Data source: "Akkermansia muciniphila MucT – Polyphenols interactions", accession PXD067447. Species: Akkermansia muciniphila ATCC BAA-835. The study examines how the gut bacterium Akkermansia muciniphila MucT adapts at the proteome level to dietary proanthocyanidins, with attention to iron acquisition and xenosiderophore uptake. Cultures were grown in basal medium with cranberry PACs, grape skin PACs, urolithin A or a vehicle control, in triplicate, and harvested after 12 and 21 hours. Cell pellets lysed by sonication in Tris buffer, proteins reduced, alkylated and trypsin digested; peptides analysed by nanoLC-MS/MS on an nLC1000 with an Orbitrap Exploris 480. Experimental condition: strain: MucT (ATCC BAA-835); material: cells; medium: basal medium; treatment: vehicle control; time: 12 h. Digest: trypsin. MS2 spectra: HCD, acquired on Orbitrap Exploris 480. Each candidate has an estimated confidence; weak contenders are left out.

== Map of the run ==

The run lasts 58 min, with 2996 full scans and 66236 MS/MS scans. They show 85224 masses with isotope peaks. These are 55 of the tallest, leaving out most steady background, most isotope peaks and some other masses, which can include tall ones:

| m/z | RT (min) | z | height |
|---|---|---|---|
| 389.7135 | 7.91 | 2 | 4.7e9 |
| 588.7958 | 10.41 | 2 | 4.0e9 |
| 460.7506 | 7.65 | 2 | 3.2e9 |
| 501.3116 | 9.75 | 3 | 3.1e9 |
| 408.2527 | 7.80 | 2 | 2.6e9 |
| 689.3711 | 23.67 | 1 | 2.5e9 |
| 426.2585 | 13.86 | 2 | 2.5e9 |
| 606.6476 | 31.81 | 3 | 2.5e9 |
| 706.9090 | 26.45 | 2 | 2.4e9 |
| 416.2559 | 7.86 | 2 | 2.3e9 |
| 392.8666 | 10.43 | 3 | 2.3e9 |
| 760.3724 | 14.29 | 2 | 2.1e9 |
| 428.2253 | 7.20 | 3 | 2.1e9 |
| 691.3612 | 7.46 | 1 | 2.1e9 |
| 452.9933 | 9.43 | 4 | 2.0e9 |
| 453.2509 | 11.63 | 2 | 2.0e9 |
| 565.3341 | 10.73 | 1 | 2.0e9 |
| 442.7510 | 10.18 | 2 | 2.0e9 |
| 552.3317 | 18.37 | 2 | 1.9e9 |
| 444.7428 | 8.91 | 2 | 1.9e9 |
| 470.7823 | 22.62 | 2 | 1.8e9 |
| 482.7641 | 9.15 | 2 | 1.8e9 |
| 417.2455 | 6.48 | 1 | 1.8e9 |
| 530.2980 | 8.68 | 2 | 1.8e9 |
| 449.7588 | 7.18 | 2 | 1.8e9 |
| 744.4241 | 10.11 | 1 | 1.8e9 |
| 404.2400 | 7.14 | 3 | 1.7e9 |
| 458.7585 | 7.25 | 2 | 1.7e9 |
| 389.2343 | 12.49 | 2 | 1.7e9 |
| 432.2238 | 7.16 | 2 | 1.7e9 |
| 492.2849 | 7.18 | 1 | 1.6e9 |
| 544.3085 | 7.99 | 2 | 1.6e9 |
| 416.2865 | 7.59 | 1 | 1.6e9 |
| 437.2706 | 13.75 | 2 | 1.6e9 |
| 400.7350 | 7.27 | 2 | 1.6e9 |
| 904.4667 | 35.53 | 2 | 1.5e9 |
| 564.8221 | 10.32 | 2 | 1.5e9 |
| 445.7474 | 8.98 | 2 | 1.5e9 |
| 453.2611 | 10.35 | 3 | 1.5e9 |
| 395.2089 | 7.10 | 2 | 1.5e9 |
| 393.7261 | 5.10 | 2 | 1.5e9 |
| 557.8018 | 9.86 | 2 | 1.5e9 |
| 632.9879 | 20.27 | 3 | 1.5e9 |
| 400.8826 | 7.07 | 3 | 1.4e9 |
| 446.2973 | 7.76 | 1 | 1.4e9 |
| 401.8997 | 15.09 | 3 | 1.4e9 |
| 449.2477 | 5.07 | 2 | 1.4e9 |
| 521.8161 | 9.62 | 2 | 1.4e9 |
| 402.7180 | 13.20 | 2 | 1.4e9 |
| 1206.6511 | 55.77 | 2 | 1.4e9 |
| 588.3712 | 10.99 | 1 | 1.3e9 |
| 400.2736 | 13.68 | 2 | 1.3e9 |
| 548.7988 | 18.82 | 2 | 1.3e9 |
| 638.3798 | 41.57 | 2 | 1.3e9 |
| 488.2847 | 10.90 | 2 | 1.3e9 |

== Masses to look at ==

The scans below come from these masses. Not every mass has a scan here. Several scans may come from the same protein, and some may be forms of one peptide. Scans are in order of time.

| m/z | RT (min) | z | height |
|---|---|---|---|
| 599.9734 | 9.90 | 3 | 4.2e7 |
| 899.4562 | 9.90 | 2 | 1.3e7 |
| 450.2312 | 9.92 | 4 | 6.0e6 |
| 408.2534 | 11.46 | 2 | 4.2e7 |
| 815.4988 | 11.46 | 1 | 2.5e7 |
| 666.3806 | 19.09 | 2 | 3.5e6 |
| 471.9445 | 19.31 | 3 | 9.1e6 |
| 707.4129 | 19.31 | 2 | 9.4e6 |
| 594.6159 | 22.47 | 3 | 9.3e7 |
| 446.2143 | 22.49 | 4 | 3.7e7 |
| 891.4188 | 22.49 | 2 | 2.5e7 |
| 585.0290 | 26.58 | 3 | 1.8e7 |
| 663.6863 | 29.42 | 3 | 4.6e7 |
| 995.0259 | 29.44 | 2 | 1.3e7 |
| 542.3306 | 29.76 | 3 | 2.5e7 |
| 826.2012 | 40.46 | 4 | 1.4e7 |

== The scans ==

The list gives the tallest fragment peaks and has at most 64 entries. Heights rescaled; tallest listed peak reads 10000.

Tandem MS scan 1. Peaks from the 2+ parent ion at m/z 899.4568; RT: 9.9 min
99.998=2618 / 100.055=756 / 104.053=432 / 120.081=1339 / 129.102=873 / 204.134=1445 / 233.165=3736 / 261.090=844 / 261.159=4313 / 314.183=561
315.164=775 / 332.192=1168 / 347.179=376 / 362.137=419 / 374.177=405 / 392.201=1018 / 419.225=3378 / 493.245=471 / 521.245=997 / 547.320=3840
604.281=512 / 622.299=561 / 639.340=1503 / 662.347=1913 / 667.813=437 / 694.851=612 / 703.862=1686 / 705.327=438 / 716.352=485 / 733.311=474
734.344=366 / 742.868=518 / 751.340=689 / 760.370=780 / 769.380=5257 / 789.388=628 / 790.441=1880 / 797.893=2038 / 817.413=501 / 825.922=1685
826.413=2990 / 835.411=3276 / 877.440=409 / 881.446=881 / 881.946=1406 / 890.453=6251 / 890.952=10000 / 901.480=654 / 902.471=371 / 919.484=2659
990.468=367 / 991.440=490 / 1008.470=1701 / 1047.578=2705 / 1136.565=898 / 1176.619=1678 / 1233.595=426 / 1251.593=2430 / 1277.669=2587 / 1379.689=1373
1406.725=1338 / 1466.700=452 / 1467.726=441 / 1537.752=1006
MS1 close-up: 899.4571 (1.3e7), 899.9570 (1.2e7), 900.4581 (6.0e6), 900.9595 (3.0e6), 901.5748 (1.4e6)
Marked peaks:
- 104.053: imm. M
- 120.081: imm. F
- 129.102: y1-H2O
- 204.134: y2
- 233.165: a2
- 261.090: internal ME
- 261.159: b2
- 314.183: y3-H2O
- 315.164: y3-NH3
- 332.192: y3
- 362.137: internal MET
- 374.177: internal LME
- 392.201: b3
- 419.225: y4
- 493.245: a4
- 521.245: b4
- 547.320: y5
- 604.281: b5-H2O
- 639.340: y11++
- 662.347: y6
- 694.851: y12-H2O++
- 703.862: y12++
- 751.340: b6
- 760.370: y13-H2O++
- 769.380: y13++
- 790.441: y7
- 797.893: b13++
- 825.922: y14++
- 890.453: p-H2O++
- 890.952: p-H2O++ isotope
- 901.480: y8-H2O
- 919.484: y8
- 990.468: b8-H2O
- 991.440: b8-NH3
- 1008.470: b8
- 1047.578: y9
- 1136.565: b9
- 1176.619: y10
- 1251.593: b10
- 1277.669: y11
- 1379.689: b11
- 1537.752: y13
Best match: FLMETEKEKDKSQGK
P(correct): 0.99
Source protein: Uncharacterized protein (Amuc_1910, B2UNK8)

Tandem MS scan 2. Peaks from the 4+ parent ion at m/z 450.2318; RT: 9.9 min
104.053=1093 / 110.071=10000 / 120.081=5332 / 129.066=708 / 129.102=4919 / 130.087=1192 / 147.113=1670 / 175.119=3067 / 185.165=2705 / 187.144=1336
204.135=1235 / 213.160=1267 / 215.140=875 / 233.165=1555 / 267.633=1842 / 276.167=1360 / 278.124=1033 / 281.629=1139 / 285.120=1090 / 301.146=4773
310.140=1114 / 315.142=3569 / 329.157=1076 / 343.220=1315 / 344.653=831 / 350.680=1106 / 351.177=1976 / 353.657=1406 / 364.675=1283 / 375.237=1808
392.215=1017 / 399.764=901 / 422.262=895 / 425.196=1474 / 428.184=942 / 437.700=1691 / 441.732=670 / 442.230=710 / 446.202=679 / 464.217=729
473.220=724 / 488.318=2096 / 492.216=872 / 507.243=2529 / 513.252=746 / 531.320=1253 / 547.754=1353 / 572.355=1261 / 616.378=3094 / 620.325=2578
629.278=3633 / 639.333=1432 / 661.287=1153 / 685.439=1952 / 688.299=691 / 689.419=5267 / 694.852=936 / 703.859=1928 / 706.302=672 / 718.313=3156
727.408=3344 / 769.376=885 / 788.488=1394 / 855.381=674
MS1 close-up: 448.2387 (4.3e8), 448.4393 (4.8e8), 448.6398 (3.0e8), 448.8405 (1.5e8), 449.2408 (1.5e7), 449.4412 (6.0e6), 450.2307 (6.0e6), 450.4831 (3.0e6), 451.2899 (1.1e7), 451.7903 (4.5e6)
Same neutral mass as scan 1, at another charge and at about the same time. Shared peaks include scan 1's y2, y11++, y12++ and y13++.
Marked peaks:
- 104.053: imm. M
- 120.081: imm. F
- 129.102: y1-H2O
- 130.087: y1-NH3
- 147.113: y1
- 204.135: y2
- 233.165: a2
- 513.252: y13+++
- 639.333: y11++
- 694.852: y12-H2O++
- 703.859: y12++
- 769.376: y13++
Best match: FLMETEKEKDKSQGK
P(correct): 0.90
Source protein: Uncharacterized protein (Amuc_1910, B2UNK8)

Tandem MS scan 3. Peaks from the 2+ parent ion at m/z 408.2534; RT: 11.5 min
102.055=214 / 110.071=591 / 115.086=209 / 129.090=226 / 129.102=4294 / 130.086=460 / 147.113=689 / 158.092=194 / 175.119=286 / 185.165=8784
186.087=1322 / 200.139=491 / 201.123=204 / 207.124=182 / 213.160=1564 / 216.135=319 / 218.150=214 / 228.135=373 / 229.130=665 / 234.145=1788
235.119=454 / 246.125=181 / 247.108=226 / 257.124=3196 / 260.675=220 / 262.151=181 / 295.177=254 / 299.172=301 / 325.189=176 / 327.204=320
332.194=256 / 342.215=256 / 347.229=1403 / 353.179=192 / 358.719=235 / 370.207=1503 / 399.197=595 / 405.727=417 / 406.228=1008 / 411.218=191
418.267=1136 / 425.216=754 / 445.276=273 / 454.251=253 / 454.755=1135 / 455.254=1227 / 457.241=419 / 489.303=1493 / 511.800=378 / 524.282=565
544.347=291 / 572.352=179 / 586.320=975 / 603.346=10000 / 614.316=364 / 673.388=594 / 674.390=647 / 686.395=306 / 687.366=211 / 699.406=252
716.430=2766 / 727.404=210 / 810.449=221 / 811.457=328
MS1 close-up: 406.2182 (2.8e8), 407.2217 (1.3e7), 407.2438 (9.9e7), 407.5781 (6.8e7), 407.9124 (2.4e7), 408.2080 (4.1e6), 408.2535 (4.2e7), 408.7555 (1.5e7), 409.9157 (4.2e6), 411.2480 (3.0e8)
Marked peaks:
- 129.102: y1-H2O
- 130.086: y1-NH3
- 147.113: y1
- 158.092: internal NA-CO
- 185.165: a2
- 186.087: internal NA
- 200.139: internal IN-CO
- 201.123: y4-NH3++
- 213.160: b2
- 216.135: y2-H2O
- 228.135: internal IN
- 234.145: y2
- 257.124: internal NAA
- 299.172: internal INA
- 327.204: b3
- 347.229: y3
- 358.719: y7++
- 370.207: internal INAA
- 418.267: y4
- 489.303: y5
- 586.320: y6-NH3
- 603.346: y6
- 699.406: y7-NH3
- 716.430: y7
Best match: VINAAISK
P(correct): 0.99
Source protein: Uncharacterized protein (Amuc_1910, B2UNK8)

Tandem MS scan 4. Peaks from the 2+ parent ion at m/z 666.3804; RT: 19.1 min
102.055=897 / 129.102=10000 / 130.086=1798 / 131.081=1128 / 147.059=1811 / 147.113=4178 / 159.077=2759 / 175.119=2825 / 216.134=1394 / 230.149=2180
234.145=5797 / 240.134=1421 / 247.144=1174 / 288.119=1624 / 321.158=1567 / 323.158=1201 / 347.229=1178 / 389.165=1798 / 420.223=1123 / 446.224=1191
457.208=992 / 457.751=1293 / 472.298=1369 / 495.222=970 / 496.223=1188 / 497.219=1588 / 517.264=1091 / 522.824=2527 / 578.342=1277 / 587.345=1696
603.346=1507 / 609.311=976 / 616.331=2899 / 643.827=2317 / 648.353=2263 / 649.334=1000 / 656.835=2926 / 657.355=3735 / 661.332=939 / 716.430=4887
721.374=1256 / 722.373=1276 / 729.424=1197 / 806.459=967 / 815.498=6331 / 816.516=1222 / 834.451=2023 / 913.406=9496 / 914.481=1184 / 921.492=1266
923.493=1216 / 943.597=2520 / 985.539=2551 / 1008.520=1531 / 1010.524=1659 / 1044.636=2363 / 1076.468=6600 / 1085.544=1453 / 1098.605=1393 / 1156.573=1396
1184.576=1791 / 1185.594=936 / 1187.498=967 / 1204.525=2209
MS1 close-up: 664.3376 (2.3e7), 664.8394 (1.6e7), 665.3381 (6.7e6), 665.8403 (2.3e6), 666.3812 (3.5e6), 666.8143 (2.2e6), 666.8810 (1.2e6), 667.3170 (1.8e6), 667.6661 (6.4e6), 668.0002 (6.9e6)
Against scan 3, this peptide measures about 516.25 Da heavier. Shared peaks include that scan's y1, y2, y3, y6 and y7.
Marked peaks:
- 102.055: imm. E
- 129.102: y1-H2O
- 130.086: y1-NH3
- 131.081: a2
- 147.113: y1
- 159.077: b2
- 216.134: y2-H2O
- 230.149: internal TK
- 234.145: y2
- 288.119: b3
- 347.229: y3
- 389.165: b4
- 457.751: b9++
- 472.298: y9++
- 517.264: b5
- 522.824: y10++
- 578.342: y11-H2O++
- 587.345: y11++
- 603.346: y6
- 616.331: b6
- 716.430: y7
- 815.498: y8
- 943.597: y9
- 985.539: b10
- 1044.636: y10
- 1098.605: b11
Best match: SAETKVINAAISK
P(correct): 0.99
Source protein: Uncharacterized protein (Amuc_1910, B2UNK8)

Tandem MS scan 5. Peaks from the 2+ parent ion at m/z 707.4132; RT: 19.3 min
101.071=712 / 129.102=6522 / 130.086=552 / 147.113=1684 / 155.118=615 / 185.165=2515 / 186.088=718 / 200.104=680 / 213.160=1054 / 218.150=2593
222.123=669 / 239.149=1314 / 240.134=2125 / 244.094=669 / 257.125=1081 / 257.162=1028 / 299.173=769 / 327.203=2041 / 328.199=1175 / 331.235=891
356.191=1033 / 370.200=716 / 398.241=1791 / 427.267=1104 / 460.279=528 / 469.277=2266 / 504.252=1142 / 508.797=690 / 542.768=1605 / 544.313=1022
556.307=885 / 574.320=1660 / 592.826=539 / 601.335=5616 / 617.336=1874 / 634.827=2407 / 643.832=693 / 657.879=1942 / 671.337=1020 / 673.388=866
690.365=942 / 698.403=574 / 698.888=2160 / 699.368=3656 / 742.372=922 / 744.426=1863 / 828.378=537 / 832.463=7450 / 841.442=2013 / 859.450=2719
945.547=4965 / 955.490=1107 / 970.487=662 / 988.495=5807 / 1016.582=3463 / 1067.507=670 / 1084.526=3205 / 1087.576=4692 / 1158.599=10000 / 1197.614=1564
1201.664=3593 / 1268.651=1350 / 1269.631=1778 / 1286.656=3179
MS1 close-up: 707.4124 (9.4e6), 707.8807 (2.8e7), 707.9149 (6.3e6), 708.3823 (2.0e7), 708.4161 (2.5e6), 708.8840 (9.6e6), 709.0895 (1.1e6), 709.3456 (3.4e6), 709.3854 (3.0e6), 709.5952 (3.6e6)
Relative to scan 3, this peptide measures about 598.32 Da heavier. The peaks in common include that scan's b2 and b3. Shifted by that mass, divided by the ion's charge: scan 3's y2 to 832.463 (y8 here), y3 to 945.547 (y9 here), y4 to 1016.582 (y10 here), y6 to 1201.664 (y12 here), y7++ to 657.879 (y13++ here).
Marked peaks:
- 185.165: a2
- 213.160: b2
- 257.125: internal NAA
- 299.173: internal INA
- 327.203: b3
- 398.241: b4
- 469.277: b5
- 504.252: y5
- 508.797: y10++
- 544.313: y11++
- 592.826: y12-NH3++
- 601.335: y12++
- 617.336: y6
- 657.879: y13++
- 698.403: p-H2O++
- 832.463: y8
- 945.547: y9
- 1016.582: y10
- 1201.664: y12
Best match: VINAAISKLNSAGR
P(correct): 0.99
Source protein: Uncharacterized protein (Amuc_1910, B2UNK8)
Probable co-eluting peptide: KQAVEDAVNEIAK (2+), giving y1 147.113, y2 218.150, b2 257.162, b3 328.199, y3 331.235, b4 427.267, y4 460.279, b5 556.307, y5 574.320, b6 671.337, y6 673.388, b7 742.372, y7 744.426, b8 841.442, y8 859.450, b9 955.490, y9 988.495, b10 1084.526, y11 1158.599, b11 1197.614, b12 1268.651, y12 1286.656

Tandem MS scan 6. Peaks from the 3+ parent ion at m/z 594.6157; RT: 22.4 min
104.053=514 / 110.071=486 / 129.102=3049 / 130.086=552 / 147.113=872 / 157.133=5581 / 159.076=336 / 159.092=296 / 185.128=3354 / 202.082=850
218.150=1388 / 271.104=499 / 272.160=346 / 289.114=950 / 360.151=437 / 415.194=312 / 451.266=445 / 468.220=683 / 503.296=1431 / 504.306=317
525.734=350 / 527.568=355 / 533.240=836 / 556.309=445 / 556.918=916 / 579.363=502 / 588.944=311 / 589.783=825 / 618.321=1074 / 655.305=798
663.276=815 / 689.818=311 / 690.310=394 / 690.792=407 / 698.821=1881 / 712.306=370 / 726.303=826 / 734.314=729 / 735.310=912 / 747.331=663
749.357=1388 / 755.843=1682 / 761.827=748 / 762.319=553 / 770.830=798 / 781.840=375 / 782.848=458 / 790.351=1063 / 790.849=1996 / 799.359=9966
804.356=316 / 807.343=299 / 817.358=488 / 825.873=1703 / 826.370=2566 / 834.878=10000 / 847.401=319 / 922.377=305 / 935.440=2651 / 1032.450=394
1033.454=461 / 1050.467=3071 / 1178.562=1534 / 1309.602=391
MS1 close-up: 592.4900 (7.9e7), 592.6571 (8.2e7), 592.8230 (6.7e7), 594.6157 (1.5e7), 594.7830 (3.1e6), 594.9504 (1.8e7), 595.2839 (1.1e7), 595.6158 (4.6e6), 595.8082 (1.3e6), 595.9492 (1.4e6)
Marked peaks:
- 104.053: imm. M
- 129.102: y1-H2O
- 130.086: y1-NH3
- 147.113: y1
- 157.133: a2
- 159.076: internal AS
- 159.092: imm. W
- 185.128: b2
- 202.082: internal SN
- 218.150: y2
- 271.104: internal SNS-H2O
- 272.160: b3
- 289.114: internal SNS
- 360.151: internal ASNS
- 415.194: b8-H2O++
- 468.220: y7++
- 503.296: y4
- 525.734: y8++
- 533.240: y13+++
- 556.918: y14+++
- 588.944: p-NH3+++
- 589.783: y9++
- 618.321: y5
- 655.305: y10++
- 689.818: y11-H2O++
- 690.310: y11-NH3++
- 698.821: y11++
- 747.331: y12-NH3++
- 749.357: y6
- 755.843: y12++
- 782.848: b13++
- 790.351: y13-H2O++
- 790.849: y13-NH3++
- 799.359: y13++
- 825.873: y14-H2O++
- 826.370: y14-NH3++
- 834.878: y14++
- 847.401: b8
- 935.440: y7
- 1032.450: y8-H2O
- 1033.454: y8-H2O isotope
- 1050.467: y8
- 1178.562: y9
- 1309.602: y10
Best match: IASNSMKDWMDREAK
P(correct): 0.99
Source protein: Uncharacterized protein (Amuc_1910, B2UNK8)

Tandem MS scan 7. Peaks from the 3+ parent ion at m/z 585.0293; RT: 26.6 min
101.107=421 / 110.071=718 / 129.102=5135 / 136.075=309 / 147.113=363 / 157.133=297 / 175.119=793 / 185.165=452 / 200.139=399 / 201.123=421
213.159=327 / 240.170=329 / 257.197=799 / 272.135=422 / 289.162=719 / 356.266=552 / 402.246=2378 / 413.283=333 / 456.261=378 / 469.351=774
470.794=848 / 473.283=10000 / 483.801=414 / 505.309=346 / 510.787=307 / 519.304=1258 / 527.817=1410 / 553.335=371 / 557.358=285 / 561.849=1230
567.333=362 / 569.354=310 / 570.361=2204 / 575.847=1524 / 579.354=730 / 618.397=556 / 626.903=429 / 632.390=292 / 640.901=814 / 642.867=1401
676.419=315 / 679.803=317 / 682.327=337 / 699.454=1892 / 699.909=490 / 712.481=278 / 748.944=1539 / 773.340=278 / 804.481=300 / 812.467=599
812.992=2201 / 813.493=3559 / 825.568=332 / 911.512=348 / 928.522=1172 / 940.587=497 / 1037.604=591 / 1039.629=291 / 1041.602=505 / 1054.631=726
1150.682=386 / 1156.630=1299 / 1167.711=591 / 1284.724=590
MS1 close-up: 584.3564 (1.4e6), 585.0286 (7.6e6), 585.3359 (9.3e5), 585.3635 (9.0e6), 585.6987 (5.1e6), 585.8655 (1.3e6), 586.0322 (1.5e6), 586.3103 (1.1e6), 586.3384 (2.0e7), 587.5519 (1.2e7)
Marked peaks:
- 101.107: a1
- 129.102: b2++
- 175.119: y1
- 185.165: internal VI-CO
- 213.159: internal VI
- 240.170: b2-NH3
- 257.197: b2
- 272.135: y2-NH3
- 289.162: y2
- 356.266: b3
- 402.246: y3
- 413.283: b7++
- 456.261: y4-NH3
- 469.351: b4
- 470.794: b8++
- 473.283: y4
- 519.304: b9-NH3++
- 527.817: b9++
- 575.847: b10-NH3++
- 579.354: p-NH3+++
- 632.390: b11-NH3++
- 640.901: b11++
- 642.867: y11++
- 676.419: b12++
- 699.454: y6
- 748.944: y13++
- 804.481: y14-NH3++
- 812.992: y14++
- 813.493: y7
- 928.522: y8
- 940.587: b8
- 1037.604: b9-NH3
- 1041.602: y9
- 1054.631: b9
- 1150.682: b10-NH3
- 1156.630: y10
- 1167.711: b10
- 1284.724: y11
Best match: KKVIKDLDNLLALNR
P(correct): 0.99
Source protein: Uncharacterized protein (Amuc_1910, B2UNK8)

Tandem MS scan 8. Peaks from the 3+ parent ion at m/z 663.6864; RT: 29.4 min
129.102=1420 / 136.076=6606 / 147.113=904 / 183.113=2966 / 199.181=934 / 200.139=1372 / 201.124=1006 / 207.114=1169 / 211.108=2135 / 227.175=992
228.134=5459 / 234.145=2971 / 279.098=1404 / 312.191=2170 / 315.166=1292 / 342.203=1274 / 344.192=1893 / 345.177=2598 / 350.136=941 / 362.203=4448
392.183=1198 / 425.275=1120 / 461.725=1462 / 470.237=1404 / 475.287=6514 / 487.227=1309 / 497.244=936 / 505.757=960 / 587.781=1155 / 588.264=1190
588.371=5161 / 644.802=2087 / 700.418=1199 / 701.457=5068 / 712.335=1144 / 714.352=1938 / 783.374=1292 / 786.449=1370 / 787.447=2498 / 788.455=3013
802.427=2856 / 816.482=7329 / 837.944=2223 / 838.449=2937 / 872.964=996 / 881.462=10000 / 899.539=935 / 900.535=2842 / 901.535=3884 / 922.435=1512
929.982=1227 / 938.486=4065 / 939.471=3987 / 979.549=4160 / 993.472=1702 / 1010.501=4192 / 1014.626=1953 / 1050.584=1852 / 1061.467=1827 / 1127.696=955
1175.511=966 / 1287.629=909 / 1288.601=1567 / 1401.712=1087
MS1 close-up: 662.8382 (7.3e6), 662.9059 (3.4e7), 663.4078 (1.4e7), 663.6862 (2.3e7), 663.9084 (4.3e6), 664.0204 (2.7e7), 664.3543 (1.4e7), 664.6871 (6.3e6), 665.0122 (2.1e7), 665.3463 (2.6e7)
Marked peaks:
- 129.102: y1-H2O
- 136.076: imm. Y
- 147.113: y1
- 199.181: internal LL-CO
- 200.139: a2
- 211.108: b2-NH3
- 227.175: internal LL
- 228.134: b2
- 234.145: y2
- 279.098: internal YD
- 315.166: b3
- 342.203: internal DLL
- 344.192: y3-H2O
- 345.177: y3-NH3
- 350.136: internal AYD
- 362.203: y3
- 392.183: internal YDL
- 461.725: b10-NH3++
- 470.237: b10++
- 475.287: y4
- 497.244: b11-NH3++
- 505.757: b11++
- 588.371: y5
- 644.802: b13++
- 701.457: y6
- 714.352: b7
- 802.427: y15++
- 816.482: y7
- 837.944: y16++
- 838.449: y16++ isotope
- 881.462: y17++
- 922.435: b10-NH3
- 938.486: y18++
- 939.471: b10
- 979.549: y8
- 993.472: b11-NH3
- 1010.501: b11
- 1050.584: y9
- 1288.601: b13
Best match: LNSAGRDPGAAYDLLIQSK
P(correct): 0.99
Source protein: Uncharacterized protein (Amuc_1910, B2UNK8)

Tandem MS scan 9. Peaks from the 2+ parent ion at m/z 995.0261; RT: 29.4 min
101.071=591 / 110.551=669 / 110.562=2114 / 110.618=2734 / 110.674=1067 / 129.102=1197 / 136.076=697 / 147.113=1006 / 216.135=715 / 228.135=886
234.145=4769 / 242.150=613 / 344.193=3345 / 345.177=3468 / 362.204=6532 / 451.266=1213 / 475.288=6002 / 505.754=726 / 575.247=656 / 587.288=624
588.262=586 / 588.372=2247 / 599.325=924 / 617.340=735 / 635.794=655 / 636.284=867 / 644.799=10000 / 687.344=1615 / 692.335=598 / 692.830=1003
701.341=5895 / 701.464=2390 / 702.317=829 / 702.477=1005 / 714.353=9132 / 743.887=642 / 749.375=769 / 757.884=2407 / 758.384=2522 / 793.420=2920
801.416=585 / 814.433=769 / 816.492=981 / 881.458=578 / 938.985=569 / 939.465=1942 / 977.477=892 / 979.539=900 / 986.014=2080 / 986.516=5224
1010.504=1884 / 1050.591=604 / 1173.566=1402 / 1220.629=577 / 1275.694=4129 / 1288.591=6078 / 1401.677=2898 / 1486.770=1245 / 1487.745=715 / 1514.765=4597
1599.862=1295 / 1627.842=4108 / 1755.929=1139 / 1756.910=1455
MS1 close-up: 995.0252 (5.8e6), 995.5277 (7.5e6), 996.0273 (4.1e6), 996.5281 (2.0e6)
The same neutral mass as scan 8, at another charge and at about the same time. The peaks in common include scan 8's y3, y4, y5, y6, y7, y8, y9 and y17++.
Marked peaks:
- 101.071: imm. Q
- 129.102: y1-H2O
- 136.076: imm. Y
- 147.113: y1
- 216.135: y2-H2O
- 228.135: b2
- 234.145: y2
- 242.150: internal IQ
- 344.193: y3-H2O
- 345.177: y3-NH3
- 362.204: y3
- 475.288: y4
- 505.754: b11++
- 575.247: internal PGAAYD
- 587.288: b12++
- 588.372: y5
- 599.325: b6
- 635.794: b13-H2O++
- 636.284: b13-NH3++
- 644.799: b13++
- 687.344: y13-NH3++
- 692.335: b14-H2O++
- 692.830: b14-NH3++
- 701.341: b14++
- 701.464: y6
- 714.353: b7
- 749.375: b15-NH3++
- 757.884: b15++
- 758.384: b15++ isotope
- 793.420: y15-H2O++
- 814.433: b16++
- 816.492: y7
- 881.458: y17++
- 939.465: b10
- 979.539: y8
- 986.014: p-H2O++
- 986.516: p-NH3++
- 1010.504: b11
- 1050.591: y9
- 1173.566: b12
- 1275.694: y12
- 1288.591: b13
- 1401.677: b14
- 1486.770: a15
- 1514.765: b15
- 1627.842: b16
Best match: LNSAGRDPGAAYDLLIQSK
P(correct): 0.99
Source protein: Uncharacterized protein (Amuc_1910, B2UNK8)

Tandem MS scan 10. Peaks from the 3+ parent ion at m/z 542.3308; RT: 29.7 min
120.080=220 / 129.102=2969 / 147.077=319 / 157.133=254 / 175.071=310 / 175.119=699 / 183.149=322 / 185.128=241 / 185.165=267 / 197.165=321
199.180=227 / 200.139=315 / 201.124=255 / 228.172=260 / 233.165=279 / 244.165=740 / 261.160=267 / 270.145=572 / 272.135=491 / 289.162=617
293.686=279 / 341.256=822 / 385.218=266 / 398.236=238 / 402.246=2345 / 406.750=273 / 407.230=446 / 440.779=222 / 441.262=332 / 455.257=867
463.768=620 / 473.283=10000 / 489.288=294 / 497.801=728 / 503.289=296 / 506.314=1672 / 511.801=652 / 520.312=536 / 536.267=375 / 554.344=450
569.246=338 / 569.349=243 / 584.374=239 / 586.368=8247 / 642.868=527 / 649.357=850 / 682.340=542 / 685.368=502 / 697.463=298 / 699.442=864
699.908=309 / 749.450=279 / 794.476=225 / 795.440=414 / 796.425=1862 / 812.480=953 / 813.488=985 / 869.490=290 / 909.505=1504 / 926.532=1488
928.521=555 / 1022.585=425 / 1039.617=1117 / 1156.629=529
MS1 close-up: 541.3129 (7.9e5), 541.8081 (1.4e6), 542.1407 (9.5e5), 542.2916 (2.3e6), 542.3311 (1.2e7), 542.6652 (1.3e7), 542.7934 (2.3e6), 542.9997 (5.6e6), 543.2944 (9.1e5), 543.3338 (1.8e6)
Compared with scan 7, the neutral mass is about 128.10 Da lighter. The peaks in common include scan 7's y2, y3, y4, y6, y7, y8, y10 and y11++. Moved by the same mass, divided by the ion's charge: scan 7's b3 to 228.172 (b2 here), b4 to 341.256 (b3 here), b8 to 812.480 (b7 here), b8++ to 406.750 (b7++ here), b9 to 926.532 (b8 here).
Marked peaks:
- 157.133: internal LA-CO
- 175.119: y1
- 185.128: internal LA
- 228.172: b2
- 272.135: y2-NH3
- 289.162: y2
- 293.686: y5++
- 341.256: b3
- 385.218: y3-NH3
- 398.236: b7-NH3++
- 402.246: y3
- 406.750: b7++
- 455.257: b8-NH3++
- 463.768: b8++
- 473.283: y4
- 511.801: b9-NH3++
- 520.312: b9++
- 569.349: y5-NH3
- 584.374: b5
- 586.368: y5
- 642.868: y11++
- 697.463: b6
- 699.442: y6
- 794.476: b7-H2O
- 812.480: b7
- 813.488: y7
- 909.505: b8-NH3
- 926.532: b8
- 928.521: y8
- 1022.585: b9-NH3
- 1039.617: b9
- 1156.629: y10
Best match: KVIKDLDNLLALNR
P(correct): 0.99
Source protein: Uncharacterized protein (Amuc_1910, B2UNK8)

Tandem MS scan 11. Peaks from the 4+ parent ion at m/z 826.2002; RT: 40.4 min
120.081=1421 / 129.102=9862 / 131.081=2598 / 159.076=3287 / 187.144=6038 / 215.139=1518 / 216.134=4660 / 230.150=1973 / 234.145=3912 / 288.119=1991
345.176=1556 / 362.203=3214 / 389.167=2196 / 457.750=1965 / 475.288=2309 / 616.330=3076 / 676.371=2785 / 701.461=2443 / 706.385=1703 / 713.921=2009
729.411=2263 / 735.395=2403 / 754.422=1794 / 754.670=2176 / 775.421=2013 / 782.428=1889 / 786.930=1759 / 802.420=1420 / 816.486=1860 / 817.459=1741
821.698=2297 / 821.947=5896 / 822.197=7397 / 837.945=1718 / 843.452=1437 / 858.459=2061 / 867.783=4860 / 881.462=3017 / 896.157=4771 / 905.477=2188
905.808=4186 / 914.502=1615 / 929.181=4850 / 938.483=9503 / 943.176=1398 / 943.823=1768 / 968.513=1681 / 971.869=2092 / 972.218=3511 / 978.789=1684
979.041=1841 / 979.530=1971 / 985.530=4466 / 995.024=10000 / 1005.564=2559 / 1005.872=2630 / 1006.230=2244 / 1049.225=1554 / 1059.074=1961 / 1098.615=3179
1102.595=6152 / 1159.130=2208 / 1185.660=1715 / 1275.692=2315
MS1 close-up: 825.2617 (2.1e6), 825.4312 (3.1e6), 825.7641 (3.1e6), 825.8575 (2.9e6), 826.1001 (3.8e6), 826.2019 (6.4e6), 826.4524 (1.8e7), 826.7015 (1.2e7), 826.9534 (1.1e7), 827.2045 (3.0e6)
Relative to scan 9, the neutral mass is about 1312.73 Da heavier. Recurring here: scan 9's y2, y3, y4, y6, y7, y12 and y17++.
Marked peaks:
- 129.102: y1-H2O
- 131.081: a2
- 159.076: b2
- 216.134: y2-H2O
- 230.150: internal TK
- 234.145: y2
- 288.119: b3
- 345.176: y3-NH3
- 362.203: y3
- 389.167: b4
- 457.750: b9++
- 475.288: y4
- 616.330: b6
- 676.371: b20+++
- 701.461: y6
- 706.385: y20+++
- 713.921: b14++
- 729.411: b7
- 735.395: y21+++
- 754.422: y29++++
- 754.670: y29++++ isotope
- 802.420: y15++
- 816.486: y7
- 821.698: p-H2O++++
- 821.947: p-NH3++++
- 822.197: p-NH3++++ isotope
- 837.945: y16++
- 843.452: b8
- 858.459: y25+++
- 867.783: b26+++
- 881.462: y17++
- 896.157: y26+++
- 905.477: b27+++
- 905.808: b27+++ isotope
- 914.502: b9
- 929.181: y27+++
- 938.483: y18++
- 943.176: b28+++
- 968.513: b10-NH3
- 971.869: y28+++
- 985.530: b10
- 995.024: y19++
- 1005.564: y29+++
- 1059.074: y20++
- 1098.615: b11
- 1102.595: y21++
- 1159.130: y22++
- 1185.660: b12
- 1275.692: y12
Best match: SAETKVINAAISKLNSAGRDPGAAYDLLIQSK
P(correct): 0.99
Source protein: Uncharacterized protein (Amuc_1910, B2UNK8)

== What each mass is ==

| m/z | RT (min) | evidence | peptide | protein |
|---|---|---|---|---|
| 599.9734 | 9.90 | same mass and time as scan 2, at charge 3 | FLMETEKEKDKSQGK | Uncharacterized protein (B2UNK8) |
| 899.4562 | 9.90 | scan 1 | FLMETEKEKDKSQGK | Uncharacterized protein (B2UNK8) |
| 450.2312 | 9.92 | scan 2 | FLMETEKEKDKSQGK | Uncharacterized protein (B2UNK8) |
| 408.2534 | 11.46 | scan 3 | VINAAISK | Uncharacterized protein (B2UNK8) |
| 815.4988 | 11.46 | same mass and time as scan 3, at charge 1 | VINAAISK | Uncharacterized protein (B2UNK8) |
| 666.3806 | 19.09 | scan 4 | SAETKVINAAISK | Uncharacterized protein (B2UNK8) |
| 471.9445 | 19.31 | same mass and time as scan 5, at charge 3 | VINAAISKLNSAGR | Uncharacterized protein (B2UNK8) |
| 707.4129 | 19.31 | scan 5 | VINAAISKLNSAGR | Uncharacterized protein (B2UNK8) |
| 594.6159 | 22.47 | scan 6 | IASNSMKDWMDREAK | Uncharacterized protein (B2UNK8) |
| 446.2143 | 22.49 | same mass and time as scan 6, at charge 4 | IASNSMKDWMDREAK | Uncharacterized protein (B2UNK8) |
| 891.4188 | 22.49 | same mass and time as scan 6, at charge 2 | IASNSMKDWMDREAK | Uncharacterized protein (B2UNK8) |
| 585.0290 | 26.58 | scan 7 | KKVIKDLDNLLALNR | Uncharacterized protein (B2UNK8) |
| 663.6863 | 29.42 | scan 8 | LNSAGRDPGAAYDLLIQSK | Uncharacterized protein (B2UNK8) |
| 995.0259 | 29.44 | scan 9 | LNSAGRDPGAAYDLLIQSK | Uncharacterized protein (B2UNK8) |
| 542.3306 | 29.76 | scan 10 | KVIKDLDNLLALNR | Uncharacterized protein (B2UNK8) |
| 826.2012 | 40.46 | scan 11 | SAETKVINAAISKLNSAGRDPGAAYDLLIQSK | Uncharacterized protein (B2UNK8) |

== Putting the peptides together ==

- Scans 1, 2, 3, 4, 5, 6, 7, 8, 9, 10 and 11: 9 peptides of Uncharacterized protein (Amuc_1910, B2UNK8). These scans cover residues 30-76, 78-92 and 96-110 of its 426 residues.